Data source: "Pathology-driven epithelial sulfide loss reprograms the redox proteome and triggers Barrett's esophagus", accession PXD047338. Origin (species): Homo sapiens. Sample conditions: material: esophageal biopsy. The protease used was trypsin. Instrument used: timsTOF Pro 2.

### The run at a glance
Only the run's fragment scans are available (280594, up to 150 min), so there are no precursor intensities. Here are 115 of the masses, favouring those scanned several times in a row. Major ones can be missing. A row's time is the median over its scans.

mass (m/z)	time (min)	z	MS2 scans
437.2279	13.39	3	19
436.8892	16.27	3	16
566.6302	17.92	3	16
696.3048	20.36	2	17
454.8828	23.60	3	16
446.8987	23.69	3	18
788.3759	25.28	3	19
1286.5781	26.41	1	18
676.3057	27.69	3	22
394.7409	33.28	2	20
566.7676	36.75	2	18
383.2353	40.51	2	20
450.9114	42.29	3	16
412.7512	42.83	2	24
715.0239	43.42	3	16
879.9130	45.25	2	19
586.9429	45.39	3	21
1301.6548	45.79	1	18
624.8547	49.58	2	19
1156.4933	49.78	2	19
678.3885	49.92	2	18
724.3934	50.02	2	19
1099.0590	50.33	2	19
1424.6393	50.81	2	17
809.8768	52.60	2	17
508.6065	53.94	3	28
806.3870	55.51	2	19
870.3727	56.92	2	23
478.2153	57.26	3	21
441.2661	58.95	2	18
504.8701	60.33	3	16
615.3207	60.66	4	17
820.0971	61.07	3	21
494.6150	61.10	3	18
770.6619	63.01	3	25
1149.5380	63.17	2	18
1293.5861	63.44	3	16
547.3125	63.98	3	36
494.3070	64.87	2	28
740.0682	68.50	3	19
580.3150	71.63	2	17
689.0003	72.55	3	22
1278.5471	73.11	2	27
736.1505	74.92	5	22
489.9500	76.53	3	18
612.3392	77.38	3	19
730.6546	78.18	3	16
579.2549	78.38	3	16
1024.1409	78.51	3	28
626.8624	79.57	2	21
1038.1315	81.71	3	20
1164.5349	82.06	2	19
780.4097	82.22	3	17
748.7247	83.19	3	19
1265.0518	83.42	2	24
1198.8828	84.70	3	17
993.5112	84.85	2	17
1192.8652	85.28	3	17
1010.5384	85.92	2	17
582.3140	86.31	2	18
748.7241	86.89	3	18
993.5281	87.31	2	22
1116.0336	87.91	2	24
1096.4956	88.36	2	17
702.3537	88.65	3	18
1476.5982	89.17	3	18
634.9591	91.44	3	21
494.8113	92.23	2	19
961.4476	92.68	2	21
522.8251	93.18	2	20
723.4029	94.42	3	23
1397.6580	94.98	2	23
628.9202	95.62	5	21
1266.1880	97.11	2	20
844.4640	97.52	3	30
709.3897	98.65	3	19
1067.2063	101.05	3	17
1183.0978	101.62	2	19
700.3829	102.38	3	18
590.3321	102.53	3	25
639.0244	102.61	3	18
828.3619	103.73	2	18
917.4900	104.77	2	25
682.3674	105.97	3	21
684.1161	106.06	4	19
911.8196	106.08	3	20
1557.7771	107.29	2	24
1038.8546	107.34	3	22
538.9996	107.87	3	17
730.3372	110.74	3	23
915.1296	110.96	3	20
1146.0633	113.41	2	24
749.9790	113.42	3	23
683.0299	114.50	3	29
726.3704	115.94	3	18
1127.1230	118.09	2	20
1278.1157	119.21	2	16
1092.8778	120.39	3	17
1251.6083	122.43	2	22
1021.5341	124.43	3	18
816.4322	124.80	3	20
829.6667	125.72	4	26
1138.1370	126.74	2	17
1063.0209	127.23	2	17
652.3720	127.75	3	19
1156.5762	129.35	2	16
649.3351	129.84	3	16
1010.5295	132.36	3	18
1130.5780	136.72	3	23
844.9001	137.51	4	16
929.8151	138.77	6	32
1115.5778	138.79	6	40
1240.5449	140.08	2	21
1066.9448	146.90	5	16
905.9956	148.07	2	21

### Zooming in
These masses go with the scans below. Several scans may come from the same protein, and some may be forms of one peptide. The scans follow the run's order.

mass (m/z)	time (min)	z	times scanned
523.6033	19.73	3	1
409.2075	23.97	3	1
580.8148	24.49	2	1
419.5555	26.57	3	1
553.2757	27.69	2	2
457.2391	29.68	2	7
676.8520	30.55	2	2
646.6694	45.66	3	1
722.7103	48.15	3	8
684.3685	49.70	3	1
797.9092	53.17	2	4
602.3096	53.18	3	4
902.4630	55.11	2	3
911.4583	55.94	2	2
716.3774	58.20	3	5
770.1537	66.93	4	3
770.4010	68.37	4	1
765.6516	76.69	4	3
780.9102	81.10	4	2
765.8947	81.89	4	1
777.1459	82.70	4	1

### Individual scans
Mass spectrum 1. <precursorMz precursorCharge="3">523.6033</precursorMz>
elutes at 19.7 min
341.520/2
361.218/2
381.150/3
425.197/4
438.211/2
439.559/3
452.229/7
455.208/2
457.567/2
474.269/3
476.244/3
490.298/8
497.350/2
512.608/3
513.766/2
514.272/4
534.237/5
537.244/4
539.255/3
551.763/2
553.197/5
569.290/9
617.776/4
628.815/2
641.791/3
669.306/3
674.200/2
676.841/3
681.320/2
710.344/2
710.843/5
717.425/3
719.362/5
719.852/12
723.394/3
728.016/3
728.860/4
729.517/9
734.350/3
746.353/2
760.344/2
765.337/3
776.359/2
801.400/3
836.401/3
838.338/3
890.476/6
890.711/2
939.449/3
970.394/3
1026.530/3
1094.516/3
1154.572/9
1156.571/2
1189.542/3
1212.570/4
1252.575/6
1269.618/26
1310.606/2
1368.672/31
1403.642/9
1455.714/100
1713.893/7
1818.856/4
Peak identities: y13 1455.714, y12 1368.672, y11 1269.618, y13-NH3++ 719.852, y10-NH3++ 569.290, y10 1154.572, y4 490.298, y11-NH3 1252.575, y13-H2O++ 719.362, y9 1026.530, y6 717.425, DQH internal 381.150, y9++ 513.766
Peptide: ISVDQHGDNLKNTK (0.98)

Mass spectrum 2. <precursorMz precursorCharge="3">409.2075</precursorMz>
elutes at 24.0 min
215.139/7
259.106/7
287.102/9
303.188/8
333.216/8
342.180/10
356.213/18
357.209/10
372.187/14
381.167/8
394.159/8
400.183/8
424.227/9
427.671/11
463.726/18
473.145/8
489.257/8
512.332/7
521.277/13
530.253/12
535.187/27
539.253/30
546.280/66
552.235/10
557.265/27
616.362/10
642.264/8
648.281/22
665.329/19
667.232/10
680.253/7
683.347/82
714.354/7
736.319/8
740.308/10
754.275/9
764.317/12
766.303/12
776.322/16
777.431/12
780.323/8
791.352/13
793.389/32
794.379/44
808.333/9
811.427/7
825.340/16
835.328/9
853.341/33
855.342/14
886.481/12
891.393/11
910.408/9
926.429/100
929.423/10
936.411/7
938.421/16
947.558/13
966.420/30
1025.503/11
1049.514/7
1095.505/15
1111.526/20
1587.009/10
Against scan 1, the neutral mass is about 343.19 Da lighter. Moved by the same mass, divided by the ion's charge: scan 1's y9 to 683.347 (y6 here), y9++ to 342.180 (y6++ here), y11 to 926.429 (y8 here), y12 to 1025.503 (y9 here).
Peak identities: y8 926.429, y6 683.347, y5 546.280, y7-NH3 794.379, y7-H2O 793.389, b9 966.420, y6-H2O 665.329, y8++ 463.726, y10-NH3 1095.505, y9 1025.503, y6++ 342.180, y3-NH3 357.209, GDNL internal 400.183, y4 489.257
Peptide: ISVDQHGDNLK (0.99)

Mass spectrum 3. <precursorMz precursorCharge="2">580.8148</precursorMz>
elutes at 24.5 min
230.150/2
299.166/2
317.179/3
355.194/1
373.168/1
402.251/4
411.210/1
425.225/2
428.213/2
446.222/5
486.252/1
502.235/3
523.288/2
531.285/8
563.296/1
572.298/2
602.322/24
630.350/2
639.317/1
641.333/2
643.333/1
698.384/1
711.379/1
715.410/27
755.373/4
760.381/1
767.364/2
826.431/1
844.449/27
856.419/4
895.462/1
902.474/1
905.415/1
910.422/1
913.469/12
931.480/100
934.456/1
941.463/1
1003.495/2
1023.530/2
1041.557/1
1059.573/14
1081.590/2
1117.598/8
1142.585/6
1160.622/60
Peak identities: y8 931.480, parent 1160.622, y6 715.410, y7 844.449, y5 602.322, y9 1059.573, y8-H2O 913.469, y4 531.285, b4 446.222, b3 317.179, b2 230.150, parent-NH3++ 572.298, b4-H2O 428.213, b6 630.350, b3-H2O 299.166, y9-H2O 1041.557, y6-NH3 698.384, y7-H2O 826.431
Peptide: TKSEIAELNR (0.99)

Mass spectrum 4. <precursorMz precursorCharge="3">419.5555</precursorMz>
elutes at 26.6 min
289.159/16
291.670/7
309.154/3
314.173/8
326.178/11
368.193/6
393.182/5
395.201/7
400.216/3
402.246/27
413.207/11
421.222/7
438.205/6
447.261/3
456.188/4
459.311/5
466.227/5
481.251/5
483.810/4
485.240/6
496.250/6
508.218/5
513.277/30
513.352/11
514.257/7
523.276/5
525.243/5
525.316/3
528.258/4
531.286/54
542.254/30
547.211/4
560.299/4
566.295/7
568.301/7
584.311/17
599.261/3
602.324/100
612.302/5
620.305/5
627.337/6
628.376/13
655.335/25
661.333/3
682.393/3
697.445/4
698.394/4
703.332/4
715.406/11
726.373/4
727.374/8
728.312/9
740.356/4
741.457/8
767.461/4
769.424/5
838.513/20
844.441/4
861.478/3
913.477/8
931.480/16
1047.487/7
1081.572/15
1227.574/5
Compared with scan 3, the neutral mass is about 96.03 Da heavier. Recurring here: scan 3's y4, y5, y6, y7 and y8. Moved by the same mass: scan 3's b2 to 326.178 (b3 here), b3 to 413.207 (b4 here), b4 to 542.254 (b5 here), b6 to 726.373 (b7 here).
Peak identities: y5 602.324, y4 531.286, y4-H2O 513.277, b5 542.254, y3 402.246, b6 655.335, y5-H2O 584.311, y8 931.480, y2 289.159, b3 326.178, b4 413.207, y6 715.406, y8-H2O 913.477, b4-H2O 395.201, y4-NH3 514.257, b7 726.373, y7 844.441, b3-NH3 309.154
Peptide: NT[Dehydrated]KSEIAELNR (0.85)

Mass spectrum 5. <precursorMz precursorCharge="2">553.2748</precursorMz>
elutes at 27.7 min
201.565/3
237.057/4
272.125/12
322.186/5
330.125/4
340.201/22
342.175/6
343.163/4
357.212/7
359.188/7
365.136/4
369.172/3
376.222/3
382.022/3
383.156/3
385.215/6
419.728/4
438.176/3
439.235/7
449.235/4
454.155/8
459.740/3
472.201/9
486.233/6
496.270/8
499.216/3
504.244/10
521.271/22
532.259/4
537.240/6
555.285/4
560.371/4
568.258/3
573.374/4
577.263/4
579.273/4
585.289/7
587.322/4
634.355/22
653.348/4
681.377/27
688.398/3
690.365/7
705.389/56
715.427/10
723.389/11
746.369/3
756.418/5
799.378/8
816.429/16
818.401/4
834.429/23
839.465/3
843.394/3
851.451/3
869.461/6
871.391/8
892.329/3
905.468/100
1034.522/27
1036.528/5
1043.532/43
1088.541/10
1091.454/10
Peak identities: y8 905.468, y6 705.389, y9 1034.522, y7 834.429, y4 521.271, y5 634.355, y3-H2O 340.201, y7-H2O 816.429, b3 272.125, y4-NH3 504.244, b5 472.201, b6 585.289, b4-H2O 383.156
Peptide: AEAEALYQT[Dehydrated]K (0.75)

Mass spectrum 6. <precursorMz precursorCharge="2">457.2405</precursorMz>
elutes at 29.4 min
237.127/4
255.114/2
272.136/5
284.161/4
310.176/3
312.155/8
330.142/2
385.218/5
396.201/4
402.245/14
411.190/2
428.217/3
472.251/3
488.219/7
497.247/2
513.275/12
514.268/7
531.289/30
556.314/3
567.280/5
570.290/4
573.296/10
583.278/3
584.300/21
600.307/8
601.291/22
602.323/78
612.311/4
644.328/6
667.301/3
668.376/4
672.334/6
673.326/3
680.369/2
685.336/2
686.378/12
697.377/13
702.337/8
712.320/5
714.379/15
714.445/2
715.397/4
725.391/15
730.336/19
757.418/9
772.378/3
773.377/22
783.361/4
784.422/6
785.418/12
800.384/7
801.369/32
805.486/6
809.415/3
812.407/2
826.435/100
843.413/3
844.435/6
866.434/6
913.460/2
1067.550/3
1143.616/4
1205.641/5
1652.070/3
Peak identities: y7-H2O 826.435, y5 602.323, y4 531.289, y3 402.245, y4-H2O 513.275, b3 312.155, y4-NH3 514.268, y2-NH3 272.136, y3-NH3 385.218, a3 284.161
Peptide: S[Dehydrated]EIAELNR (0.45) or SE[Dehydrated]IAELNR (0.45)

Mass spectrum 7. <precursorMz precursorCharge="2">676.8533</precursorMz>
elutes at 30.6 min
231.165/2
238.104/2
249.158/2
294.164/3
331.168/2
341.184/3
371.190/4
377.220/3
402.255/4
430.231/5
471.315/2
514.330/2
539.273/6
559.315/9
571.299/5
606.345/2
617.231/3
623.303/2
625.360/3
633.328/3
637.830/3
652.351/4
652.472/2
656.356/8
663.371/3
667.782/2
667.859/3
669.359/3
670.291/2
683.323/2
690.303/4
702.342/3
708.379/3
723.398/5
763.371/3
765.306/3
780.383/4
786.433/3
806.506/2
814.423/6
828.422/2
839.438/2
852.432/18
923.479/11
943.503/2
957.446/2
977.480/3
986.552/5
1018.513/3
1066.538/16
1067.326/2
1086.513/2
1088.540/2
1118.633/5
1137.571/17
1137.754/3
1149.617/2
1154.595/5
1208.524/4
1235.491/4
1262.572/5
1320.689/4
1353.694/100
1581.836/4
Peak identities: y7 852.432, y10 1137.571, y9 1066.538, y8 923.479, y4 539.273, b8 814.423, b4 430.231, y6 723.398, y5 652.351, b9 977.480, parent-H2O++ 667.859, a8 786.433, y11++ 633.328, b7-H2O 683.323, b10-NH3 1088.540
Peptide: SKAE[Methyl]AEALYQTK (0.90)

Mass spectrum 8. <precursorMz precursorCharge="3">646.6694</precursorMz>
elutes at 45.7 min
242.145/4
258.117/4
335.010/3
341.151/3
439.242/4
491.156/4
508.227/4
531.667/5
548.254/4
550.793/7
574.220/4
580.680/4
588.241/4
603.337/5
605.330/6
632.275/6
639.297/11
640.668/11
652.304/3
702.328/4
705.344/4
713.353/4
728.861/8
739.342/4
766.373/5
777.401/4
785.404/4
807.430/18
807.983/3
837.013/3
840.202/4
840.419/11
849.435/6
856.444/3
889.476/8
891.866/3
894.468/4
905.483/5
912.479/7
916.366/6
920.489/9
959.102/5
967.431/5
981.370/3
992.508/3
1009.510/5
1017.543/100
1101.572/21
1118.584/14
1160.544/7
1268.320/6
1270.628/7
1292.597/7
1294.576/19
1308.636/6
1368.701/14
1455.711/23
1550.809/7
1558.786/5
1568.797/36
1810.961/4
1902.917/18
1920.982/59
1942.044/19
Peak identities: y14 1568.797, y13 1455.711, y12 1368.701, y15-NH3++ 840.419, parent-H2O+++ 640.668, y8 889.476, y14-H2O 1550.809, b8 912.479, y9-NH3 1009.510, y16++ 905.483, b14-H2O 1558.786, b8-H2O 894.468
Peptide: QLQISVDQHGDNLKNTK (0.55)

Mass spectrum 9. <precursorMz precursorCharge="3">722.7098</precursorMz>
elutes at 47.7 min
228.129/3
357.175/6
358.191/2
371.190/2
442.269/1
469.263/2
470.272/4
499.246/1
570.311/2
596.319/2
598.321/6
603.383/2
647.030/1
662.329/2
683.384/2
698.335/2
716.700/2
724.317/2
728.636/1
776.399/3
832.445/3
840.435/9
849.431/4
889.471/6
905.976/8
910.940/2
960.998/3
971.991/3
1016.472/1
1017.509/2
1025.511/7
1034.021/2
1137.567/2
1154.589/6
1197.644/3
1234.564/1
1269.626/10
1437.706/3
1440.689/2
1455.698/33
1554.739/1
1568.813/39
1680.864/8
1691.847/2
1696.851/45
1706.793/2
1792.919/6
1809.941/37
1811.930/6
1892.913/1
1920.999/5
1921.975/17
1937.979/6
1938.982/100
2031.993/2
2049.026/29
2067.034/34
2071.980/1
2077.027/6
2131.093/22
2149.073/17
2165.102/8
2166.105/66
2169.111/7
Peak identities: y17 1938.982, parent 2166.105, y15 1696.851, y14 1568.813, y16 1809.941, y18 2067.034, y13 1455.698, y18-H2O 2049.026, y17-NH3 1921.975, y11 1269.626, y15-NH3++ 840.435, y18-NH3++ 1025.511, y16-NH3 1792.919, b3 357.175, b5 598.321, y10 1154.589, y8 889.471, y17-H2O 1920.999, NLKN internal 470.272, y14-NH3++ 776.399, y13-H2O 1437.706, y7 832.445, y17-H2O++ 960.998, parent-H2O+++ 716.700, QQ[Deamidated]L internal 371.190, y10-NH3 1137.567, y18++ 1034.021, y5 603.383, QQ[Deamidated]LQ internal 499.246
Peptide: VQQ[Deamidated]LQISVDQHGDNLKNTK (0.45) or VQ[Deamidated]QLQISVDQHGDNLKNTK (0.30) or VQQLQ[Deamidated]ISVDQHGDNLKNTK (0.25)

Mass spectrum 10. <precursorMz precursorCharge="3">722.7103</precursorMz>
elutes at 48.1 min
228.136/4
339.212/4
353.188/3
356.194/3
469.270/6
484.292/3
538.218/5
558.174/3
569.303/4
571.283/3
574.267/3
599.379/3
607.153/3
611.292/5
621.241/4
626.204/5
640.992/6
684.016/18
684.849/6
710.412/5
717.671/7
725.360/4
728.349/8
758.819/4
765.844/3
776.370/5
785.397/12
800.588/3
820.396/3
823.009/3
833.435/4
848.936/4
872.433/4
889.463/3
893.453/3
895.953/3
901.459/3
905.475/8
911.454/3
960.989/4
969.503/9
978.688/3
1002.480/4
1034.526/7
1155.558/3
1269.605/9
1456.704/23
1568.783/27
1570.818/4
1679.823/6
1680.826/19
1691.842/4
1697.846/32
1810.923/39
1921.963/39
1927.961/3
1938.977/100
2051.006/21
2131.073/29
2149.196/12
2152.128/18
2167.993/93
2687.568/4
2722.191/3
Peak identities: y14 1568.783, y15-NH3 isotope 1680.826, y11 1269.605, y17++ 969.503, y16++ 905.475, y13++ 728.349, y15-NH3 1679.823, b4 469.270, y12++ 684.849, b6 710.412, y17-NH3++ 960.989, y15++ 848.936, b2 228.136, y8-NH3 872.433, y8 889.463, b16-H2O++ 893.453, b3 356.194
Peptide: VQQLQISVDQHGDNLKNTK with an M+1 precursor (0.90)

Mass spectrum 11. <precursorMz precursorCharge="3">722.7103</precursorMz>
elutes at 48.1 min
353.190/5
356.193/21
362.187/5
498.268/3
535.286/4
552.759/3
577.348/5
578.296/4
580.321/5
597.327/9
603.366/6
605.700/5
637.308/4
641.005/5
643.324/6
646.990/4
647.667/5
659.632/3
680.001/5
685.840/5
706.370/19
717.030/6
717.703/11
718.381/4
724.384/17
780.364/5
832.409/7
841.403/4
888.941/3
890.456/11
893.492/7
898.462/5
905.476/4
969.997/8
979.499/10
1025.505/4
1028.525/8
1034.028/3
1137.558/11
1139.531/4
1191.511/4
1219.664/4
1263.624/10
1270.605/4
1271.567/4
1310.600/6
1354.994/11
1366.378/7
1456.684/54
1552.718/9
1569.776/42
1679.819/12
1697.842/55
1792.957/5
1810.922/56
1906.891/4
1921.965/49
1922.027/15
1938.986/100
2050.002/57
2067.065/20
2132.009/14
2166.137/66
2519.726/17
Peak identities: y17 1938.986, y18-NH3 2050.002, y16 1810.922, y15 1697.842, y13 1456.684, y17-NH3 1921.965, y14 1569.776, b3 356.193, y18 2067.065, y15-H2O 1679.819, y10-H2O 1137.558, y8 890.456, b5 597.327, y17++ 969.997, parent-NH3+++ 717.030, y11 1270.605, y18-NH3++ 1025.505, y10++ 578.296, QQLQ internal 498.268, y18++ 1034.028
Peptide: VQQLQISVDQHGDNLKN[Deamidated]TK (0.50) or VQQLQISVDQHGDN[Deamidated]LKNTK (0.35)

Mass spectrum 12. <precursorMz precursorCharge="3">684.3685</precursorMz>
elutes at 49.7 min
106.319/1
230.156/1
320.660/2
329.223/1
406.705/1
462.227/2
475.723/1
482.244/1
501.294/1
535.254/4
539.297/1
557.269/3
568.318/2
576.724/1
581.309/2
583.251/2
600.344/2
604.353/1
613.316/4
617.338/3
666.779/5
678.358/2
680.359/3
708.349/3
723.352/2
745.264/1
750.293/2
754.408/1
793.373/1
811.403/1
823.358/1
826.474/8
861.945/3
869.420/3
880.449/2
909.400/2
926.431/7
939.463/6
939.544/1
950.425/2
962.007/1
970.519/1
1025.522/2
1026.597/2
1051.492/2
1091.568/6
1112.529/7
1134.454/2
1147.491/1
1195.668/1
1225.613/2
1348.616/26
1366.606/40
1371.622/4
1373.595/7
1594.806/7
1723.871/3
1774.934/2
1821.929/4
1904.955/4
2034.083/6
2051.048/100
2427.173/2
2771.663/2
Peak identities: b7 826.474, y10 1112.529, y8 926.431, y14 1594.806, b17 1904.955, y16 1821.929, y11++ 613.316, y15++ 861.945, parent-H2O+++ 678.358, y8-NH3 909.400, y11 1225.613, b5-NH3 568.318, b9 1026.597, y7 811.403, b8 939.544, b3 329.223
Peptide: TKVQQLQISVDQHGDNLK (0.99)

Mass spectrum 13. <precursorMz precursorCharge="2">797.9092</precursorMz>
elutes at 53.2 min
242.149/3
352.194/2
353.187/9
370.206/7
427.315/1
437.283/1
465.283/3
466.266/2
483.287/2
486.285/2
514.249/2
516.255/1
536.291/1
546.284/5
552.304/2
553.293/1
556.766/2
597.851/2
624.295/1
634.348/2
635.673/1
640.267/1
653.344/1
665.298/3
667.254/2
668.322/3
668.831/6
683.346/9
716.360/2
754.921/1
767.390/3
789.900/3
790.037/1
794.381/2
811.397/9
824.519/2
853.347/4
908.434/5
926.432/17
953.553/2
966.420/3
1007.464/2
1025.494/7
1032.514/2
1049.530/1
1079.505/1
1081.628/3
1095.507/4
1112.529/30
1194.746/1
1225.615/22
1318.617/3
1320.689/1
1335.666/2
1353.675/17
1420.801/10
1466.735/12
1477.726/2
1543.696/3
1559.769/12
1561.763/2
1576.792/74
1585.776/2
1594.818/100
Relative to scan 2, the neutral mass is about 369.20 Da heavier. Recurring here: that scan's y5, y6, y8 and y9.
Peak identities: parent 1594.818, y10 1112.529, y11 1225.615, y8 926.432, y12 1353.675, y13 1466.735, b3-NH3 353.187, y6 683.346, y7 811.397, y9 1025.494, b3 370.206, y12-NH3++ 668.831, y5 546.284, y8-H2O 908.434, y10-NH3 1095.507, b12-NH3 1318.617, b7-NH3 767.390, b4-H2O 465.283, b12++ 668.322, b2 242.149, b13-NH3++ 716.360, b5-H2O 552.304, y12-H2O 1335.666, y10++ 556.766, y9-H2O 1007.464, b3-H2O 352.194, y7-NH3 794.381, b4 483.287, b4-NH3 466.266, b9-NH3 1032.514, b5-NH3 553.293, b9-H2O++ 516.255, b9 1049.530
Peptide: QLQISVDQHGDNLK (0.99)

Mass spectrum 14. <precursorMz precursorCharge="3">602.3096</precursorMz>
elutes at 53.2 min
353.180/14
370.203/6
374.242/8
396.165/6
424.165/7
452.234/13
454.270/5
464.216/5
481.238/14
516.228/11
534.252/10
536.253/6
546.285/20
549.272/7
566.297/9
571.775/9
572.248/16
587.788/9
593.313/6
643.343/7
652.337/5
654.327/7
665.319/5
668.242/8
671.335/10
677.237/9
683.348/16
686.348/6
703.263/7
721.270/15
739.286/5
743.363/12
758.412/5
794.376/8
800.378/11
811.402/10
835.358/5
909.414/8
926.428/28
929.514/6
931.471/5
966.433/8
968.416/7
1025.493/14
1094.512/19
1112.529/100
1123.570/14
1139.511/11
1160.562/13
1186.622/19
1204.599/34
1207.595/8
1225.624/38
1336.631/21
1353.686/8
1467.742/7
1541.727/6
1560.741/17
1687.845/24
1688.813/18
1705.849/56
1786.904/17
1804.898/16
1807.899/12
Peak identities: y10 1112.529, y15 1705.849, y11 1225.624, y8 926.428, y15-H2O 1687.845, y12-NH3 1336.631, y5 546.285, y10-H2O 1094.512, y15-NH3 1688.813, y14-NH3 1560.741, y6 683.348, QQ[Ammonia-loss]LQ internal 481.238, QQ[Ammonia-loss]L internal 353.180, y9 1025.493, y7 811.402, y12 1353.686, y7-NH3 794.376, y8-NH3 909.414, y3 374.242, y11-H2O 1207.595
Peptide: VQQ[Ammonia-loss]LQISVDQHGDNLK (0.30) or VQ[Ammonia-loss]QLQISVDQHGDNLK (0.25) or VQQLQ[Ammonia-loss]ISVDQHGDNLK (0.15)

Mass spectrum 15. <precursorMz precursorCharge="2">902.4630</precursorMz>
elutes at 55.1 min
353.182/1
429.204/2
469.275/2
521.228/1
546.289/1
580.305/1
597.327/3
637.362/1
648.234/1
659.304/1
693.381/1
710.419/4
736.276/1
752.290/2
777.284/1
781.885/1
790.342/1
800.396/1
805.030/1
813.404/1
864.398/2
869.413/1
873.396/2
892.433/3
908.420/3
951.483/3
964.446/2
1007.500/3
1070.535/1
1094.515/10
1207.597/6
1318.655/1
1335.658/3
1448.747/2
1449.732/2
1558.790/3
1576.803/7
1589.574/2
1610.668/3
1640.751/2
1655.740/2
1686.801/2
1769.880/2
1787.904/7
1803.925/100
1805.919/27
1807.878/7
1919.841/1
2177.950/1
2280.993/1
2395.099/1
Peak identities: parent 1803.925, y10 1094.515, y14 1576.803, y11 1207.597, b6 710.419, y12 1335.658, b5 597.327, y8 908.420, y14-H2O 1558.790, y9 1007.500, y13 1448.747, b4 469.275, b5-NH3 580.305, b6-NH3 693.381, y5 546.289
Peptide: VQQLQISVD[Dehydrated]QHGDNLK (0.75) or VQQLQISVDQHGD[Dehydrated]NLK (0.05)

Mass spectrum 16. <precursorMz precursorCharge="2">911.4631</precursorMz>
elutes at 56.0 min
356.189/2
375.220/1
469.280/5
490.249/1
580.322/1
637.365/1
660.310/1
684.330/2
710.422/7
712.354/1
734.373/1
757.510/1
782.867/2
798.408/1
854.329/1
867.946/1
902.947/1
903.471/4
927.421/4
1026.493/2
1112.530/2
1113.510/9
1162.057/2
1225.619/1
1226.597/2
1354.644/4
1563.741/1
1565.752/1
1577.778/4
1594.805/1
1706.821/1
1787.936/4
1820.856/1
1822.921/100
Against scan 12, the neutral mass is about 229.17 Da lighter. Shared peaks include that scan's y10, y11 and y14.
Peak identities: b6 710.422, b4 469.280, y14-NH3 1577.778, y10 1112.530, b3 356.189, y14 1594.805, y11 1225.619, parent-NH3++ 902.947
Peptide: VQQLQISVDQHGDNLK (0.90)

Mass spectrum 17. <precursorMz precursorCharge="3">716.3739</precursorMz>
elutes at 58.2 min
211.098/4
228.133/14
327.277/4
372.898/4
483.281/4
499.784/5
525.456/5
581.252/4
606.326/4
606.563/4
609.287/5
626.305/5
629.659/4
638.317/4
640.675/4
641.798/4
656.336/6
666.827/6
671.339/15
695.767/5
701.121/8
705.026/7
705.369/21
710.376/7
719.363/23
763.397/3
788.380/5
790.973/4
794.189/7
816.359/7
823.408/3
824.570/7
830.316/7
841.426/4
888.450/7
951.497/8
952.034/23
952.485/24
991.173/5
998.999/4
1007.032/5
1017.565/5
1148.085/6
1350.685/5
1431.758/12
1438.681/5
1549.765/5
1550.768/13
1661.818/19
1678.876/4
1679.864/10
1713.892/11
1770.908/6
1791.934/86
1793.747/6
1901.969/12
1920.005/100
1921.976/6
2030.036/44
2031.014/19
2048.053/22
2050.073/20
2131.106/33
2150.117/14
Peak identities: y17 1920.005, y16 1791.934, y18-H2O 2030.036, y13++ 719.363, y18 2048.053, y15-NH3 1661.818, y18-NH3 2031.014, b2 228.133, y14 1550.768, y17-H2O 1901.969, y17-H2O++ 951.497, parent-H2O+++ 710.376, y12-H2O++ 666.827, y11++ 626.305, y12 1350.685, y15 1678.876
Peptide: VQQLQISVDQHGDNLKNT[Dehydrated]K (0.10) or VQQLQISVD[Dehydrated]QHGDNLKNTK (0.10) or VQQLQISVDQHGD[Dehydrated]NLKNTK (0.10)

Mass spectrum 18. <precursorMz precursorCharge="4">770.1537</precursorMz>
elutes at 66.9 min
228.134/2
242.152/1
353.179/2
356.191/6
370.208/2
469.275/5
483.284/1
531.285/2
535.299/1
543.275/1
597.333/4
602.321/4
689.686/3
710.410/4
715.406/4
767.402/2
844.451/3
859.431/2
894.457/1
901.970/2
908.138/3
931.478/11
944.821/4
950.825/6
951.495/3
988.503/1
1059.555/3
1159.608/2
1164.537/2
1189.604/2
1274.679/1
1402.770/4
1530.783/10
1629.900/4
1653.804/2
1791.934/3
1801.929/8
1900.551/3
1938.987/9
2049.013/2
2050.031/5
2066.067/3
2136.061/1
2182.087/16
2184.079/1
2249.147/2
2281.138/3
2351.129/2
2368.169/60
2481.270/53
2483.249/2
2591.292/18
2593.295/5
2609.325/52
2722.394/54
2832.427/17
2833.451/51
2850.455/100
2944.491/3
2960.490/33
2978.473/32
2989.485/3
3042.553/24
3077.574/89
Relative to scan 16, this peptide measures about 1255.67 Da heavier. The peaks in common include scan 16's b3, b4 and b6. Moved by the same mass: that scan's y10 to 2368.169 (y21 here), y11 to 2481.270 (y22 here), y14 to 2850.455 (y25 here).
Peak identities: y25 2850.455, parent 3077.574, y21 2368.169, y24 2722.394, y22 2481.270, y23 2609.325, y25-NH3 2833.451, y26-H2O 2960.490, y23-H2O 2591.292, y25-H2O 2832.427, y19 2182.087, y8 931.478, y17 1938.987, y16 1801.929, b3 356.191, y25+++ 950.825, b4 469.275, y18-NH3 2050.031, b6 710.410, y6 715.406, y12 1402.770, b5 597.333, y5 602.321, y14 1629.900, y24+++ 908.138, y7 844.451, y18+++ 689.686, y20 2281.138, y21-NH3 2351.129, y4 531.285, b2 228.134, QQL internal 370.208
Peptide: VQQLQISVDQHGDNLKNTKSEIAELNR (0.99)

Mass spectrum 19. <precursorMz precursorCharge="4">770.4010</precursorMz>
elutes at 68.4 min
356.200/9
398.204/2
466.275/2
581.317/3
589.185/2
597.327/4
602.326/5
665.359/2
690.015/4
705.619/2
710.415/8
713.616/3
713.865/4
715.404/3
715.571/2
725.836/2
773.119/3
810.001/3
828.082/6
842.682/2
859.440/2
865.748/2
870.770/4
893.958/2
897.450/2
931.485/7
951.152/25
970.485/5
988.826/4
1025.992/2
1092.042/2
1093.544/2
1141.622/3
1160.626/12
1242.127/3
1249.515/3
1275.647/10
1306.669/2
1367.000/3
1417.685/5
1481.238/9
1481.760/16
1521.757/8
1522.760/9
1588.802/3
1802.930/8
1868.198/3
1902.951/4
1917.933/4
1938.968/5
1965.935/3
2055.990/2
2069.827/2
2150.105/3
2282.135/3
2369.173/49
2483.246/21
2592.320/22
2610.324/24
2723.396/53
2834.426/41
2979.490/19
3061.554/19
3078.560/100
Against scan 18, the neutral mass is about 0.99 Da heavier. Recurring here: that scan's b5, b6, y5, y6 and y8. Shifted by that mass, divided by the ion's charge: that scan's y16 to 1802.930, y18+++ to 690.015, y20 to 2282.135, y21 to 2369.173, y23 to 2610.324.
Peak identities: parent 3078.560, y24 2723.396, y21 2369.173, y25-NH3 2834.426, y25+++ 951.152, y23 2610.324, y23-H2O 2592.320, y26 2979.490, y26-NH3++ 1481.760, y10 1160.626, y11 1275.647, y26-H2O++ 1481.238, y16 1802.930, b6 710.415, y8 931.485, y22+++ 828.082, y5 602.326, y17++ 970.485, b5 597.327, y23+++ 870.770, y18+++ 690.015, y25++++ isotope 713.865, y25++++ 713.616, y20 2282.135, y6 715.404, y19++ 1092.042, y18-NH3++ 1025.992, b16-NH3++ 893.958
Peptide: VQQLQISVDQHGDNLKN[Deamidated]TKSEIAELNR (0.95)

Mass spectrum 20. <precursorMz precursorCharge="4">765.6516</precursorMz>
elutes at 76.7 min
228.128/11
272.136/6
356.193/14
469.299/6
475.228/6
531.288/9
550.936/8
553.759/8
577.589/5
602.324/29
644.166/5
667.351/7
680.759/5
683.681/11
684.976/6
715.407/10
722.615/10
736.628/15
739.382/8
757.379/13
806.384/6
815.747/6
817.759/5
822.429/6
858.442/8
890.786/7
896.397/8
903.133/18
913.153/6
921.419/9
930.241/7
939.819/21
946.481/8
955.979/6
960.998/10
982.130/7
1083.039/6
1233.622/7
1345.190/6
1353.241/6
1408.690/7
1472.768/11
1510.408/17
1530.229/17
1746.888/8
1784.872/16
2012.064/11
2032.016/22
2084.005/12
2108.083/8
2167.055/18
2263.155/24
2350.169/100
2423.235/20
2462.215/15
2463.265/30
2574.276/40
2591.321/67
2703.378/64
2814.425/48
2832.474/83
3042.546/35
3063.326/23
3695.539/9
Peak identities: y21 2350.169, y25 2832.474, y23 2591.321, y25-H2O 2814.425, y23-NH3 2574.276, y22 2463.265, y5 602.324, y20 2263.155, y18-NH3 2032.016, b3 356.193, y18+++ 683.681, y6 715.407, y17++ 960.998, y4 531.288, b20+++ 739.382, b12++ 667.351, y2-NH3 272.136
Peptide: VQQLQISVDQHGD[Dehydrated]NLKNTKSEIAELNR (0.25) or VQQLQISVDQHGDNLKNT[Dehydrated]KSEIAELNR (0.25) or VQQLQISVDQHGDNLKNTKSE[Dehydrated]IAELNR (0.20) or VQQLQISVDQHGDNLKNTKS[Dehydrated]EIAELNR (0.15)

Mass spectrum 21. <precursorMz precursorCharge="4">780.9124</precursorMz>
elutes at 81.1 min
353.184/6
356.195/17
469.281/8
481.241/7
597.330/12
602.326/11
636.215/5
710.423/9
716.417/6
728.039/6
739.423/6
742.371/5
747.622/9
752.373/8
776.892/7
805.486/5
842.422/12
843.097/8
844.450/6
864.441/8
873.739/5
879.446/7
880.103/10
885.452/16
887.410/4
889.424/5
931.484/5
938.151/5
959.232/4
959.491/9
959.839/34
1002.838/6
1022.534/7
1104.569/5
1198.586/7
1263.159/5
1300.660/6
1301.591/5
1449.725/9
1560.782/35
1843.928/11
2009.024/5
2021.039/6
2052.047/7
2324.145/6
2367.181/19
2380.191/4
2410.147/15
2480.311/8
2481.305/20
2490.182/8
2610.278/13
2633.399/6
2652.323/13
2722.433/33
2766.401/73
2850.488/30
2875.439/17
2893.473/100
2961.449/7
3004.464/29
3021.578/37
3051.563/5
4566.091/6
Peak identities: y25 2893.473, y26 3021.578, y26-NH3 3004.464, y25-H2O 2875.439, b3 356.195, y15-H2O++ 885.452, y23 2652.323, b5 597.330, y5 602.326, b17++ 959.491, b6 710.423, b4 469.281, y11-NH3 1300.660, y7 844.450, y20 2324.145, y8 931.484, y19+++ 742.371
Peptide: VQQLQISVDQHGDNLKNTK[Carbamyl]SEIAELNR (0.35)

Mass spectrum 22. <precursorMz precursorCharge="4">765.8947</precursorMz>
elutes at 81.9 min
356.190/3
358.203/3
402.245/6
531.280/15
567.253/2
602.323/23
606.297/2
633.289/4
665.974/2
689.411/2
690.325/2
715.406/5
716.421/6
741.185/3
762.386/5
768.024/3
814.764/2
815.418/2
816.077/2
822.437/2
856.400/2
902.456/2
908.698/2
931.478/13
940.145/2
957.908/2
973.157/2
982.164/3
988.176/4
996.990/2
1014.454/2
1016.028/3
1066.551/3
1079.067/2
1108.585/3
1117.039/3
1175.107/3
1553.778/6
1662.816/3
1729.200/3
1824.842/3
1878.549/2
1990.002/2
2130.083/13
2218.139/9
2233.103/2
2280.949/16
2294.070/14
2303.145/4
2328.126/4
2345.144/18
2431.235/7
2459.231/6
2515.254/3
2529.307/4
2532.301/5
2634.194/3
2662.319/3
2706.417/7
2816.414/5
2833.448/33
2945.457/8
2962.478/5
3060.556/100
Peak identities: parent 3060.556, y25 2833.448, y5 602.323, y4 531.280, y8 931.478, b19 2130.083, a22 2431.235, b22 2459.231, y3 402.245, y6 715.406, y25-NH3 2816.414, b21-H2O 2328.126, y6++ 358.203, b3 356.190, b16++ 902.456
Peptide: VQQLQISVDQHGDNLKN[Ammonia-loss]TKSEIAELNR (0.20) or VQQLQISVDQHGDN[Ammonia-loss]LKNTKSEIAELNR (0.10)

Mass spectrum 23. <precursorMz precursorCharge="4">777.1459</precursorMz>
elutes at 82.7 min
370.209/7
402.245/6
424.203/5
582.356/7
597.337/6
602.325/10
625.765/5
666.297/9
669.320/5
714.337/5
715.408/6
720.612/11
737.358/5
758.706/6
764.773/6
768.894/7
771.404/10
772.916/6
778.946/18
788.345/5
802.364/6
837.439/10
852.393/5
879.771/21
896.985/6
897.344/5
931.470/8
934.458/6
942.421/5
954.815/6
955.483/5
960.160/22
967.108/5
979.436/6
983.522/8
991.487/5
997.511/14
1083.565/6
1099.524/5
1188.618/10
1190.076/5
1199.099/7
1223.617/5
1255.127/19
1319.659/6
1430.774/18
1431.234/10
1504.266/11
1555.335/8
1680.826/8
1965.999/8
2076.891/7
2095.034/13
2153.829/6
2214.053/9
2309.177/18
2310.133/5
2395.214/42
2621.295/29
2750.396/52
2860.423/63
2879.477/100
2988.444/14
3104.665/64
Against scan 18, the neutral mass is about 27.97 Da heavier. Recurring here: scan 18's b5, y5, y6 and y8. Moved by the same mass, divided by the ion's charge: that scan's y24 to 2750.396, y25+++ to 960.160.
Peak identities: y25-H2O 2860.423, y24 2750.396, y25+++ 960.160, y23+++ 879.771, y22++ 1255.127, y12 1430.774, y20 2309.177, y18 2095.034, y10 1188.618, y25-NH3++ 1431.234, y5 602.325, y8 931.470, QQL internal 370.209, y6 715.408, y3 402.245, b5 597.337, y19+++ 737.358, y21-NH3++ 1190.076
Peptide: VQQLQISVDQHGDNLKNTK[Formyl]SEIAELNR (0.70) or VQQLQISVDQHGDNLKNT[Formyl]KSEIAELNR (0.15)

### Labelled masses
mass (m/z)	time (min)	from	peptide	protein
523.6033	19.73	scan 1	ISVDQHGDNLKNTK	KRT4 (or a close relative), a contaminant
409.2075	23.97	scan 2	ISVDQHGDNLK	KRT4 (or a close relative), a contaminant
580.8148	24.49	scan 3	TKSEIAELNR	KRT4 (or a close relative), a contaminant
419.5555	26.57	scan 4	NT[Dehydrated]KSEIAELNR	KRT4 (or a close relative), a contaminant
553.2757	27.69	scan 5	AEAEALYQT[Dehydrated]K (uncertain)	KRT4 (or a close relative), a contaminant, if the peptide is right
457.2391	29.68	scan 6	S[Dehydrated]EIAELNR (site uncertain)	KRT4 (or a close relative), a contaminant
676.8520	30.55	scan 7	SKAE[Methyl]AEALYQTK	KRT4 (or a close relative), a contaminant
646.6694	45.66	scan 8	QLQISVDQHGDNLKNTK (uncertain)	KRT4 (or a close relative), a contaminant, if the peptide is right
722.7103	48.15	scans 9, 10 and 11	VQQLQISVDQHGDNLKNTK with an M+1 precursor	KRT4 (or a close relative), a contaminant
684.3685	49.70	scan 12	TKVQQLQISVDQHGDNLK	KRT4 (or a close relative), a contaminant
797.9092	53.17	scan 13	QLQISVDQHGDNLK	KRT4 (or a close relative), a contaminant
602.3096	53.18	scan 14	VQQ[Ammonia-loss]LQISVDQHGDNLK (only a guess)	KRT4 (or a close relative), a contaminant, if the peptide is right
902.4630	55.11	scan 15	VQQLQISVD[Dehydrated]QHGDNLK (uncertain)	KRT4 (or a close relative), a contaminant, if the peptide is right
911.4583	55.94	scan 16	VQQLQISVDQHGDNLK	KRT4 (or a close relative), a contaminant
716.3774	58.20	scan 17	VQQLQISVDQHGDNLKNT[Dehydrated]K (only a guess)	KRT4 (or a close relative), a contaminant, if the peptide is right
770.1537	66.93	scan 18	VQQLQISVDQHGDNLKNTKSEIAELNR	KRT4 (or a close relative), a contaminant
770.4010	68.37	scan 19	VQQLQISVDQHGDNLKN[Deamidated]TKSEIAELNR	KRT4 (or a close relative), a contaminant
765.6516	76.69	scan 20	VQQLQISVDQHGD[Dehydrated]NLKNTKSEIAELNR (site uncertain)	KRT4 (or a close relative), a contaminant
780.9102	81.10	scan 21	VQQLQISVDQHGDNLKNTK[Carbamyl]SEIAELNR (only a guess)	KRT4 (or a close relative), a contaminant, if the peptide is right
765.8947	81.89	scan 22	VQQLQISVDQHGDNLKN[Ammonia-loss]TKSEIAELNR (only a guess)	KRT4 (or a close relative), a contaminant, if the peptide is right
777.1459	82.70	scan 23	VQQLQISVDQHGDNLKNTK[Formyl]SEIAELNR (uncertain)	KRT4 (or a close relative), a contaminant, if the peptide is right

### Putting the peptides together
- Scans 1, 2, 3, 4, 6, 7, 9, 10, 11, 12, 13, 16, 18, 19 and 20: 11 peptides of Keratin, type II cytoskeletal 4 (KRT4, P19013), a common contaminant. These scans cover residues 322-360 of its 520 residues. 1 of the peptides could also come from a close relative. Scans 5, 8, 14, 15, 17, 21, 22 and 23 may belong here too.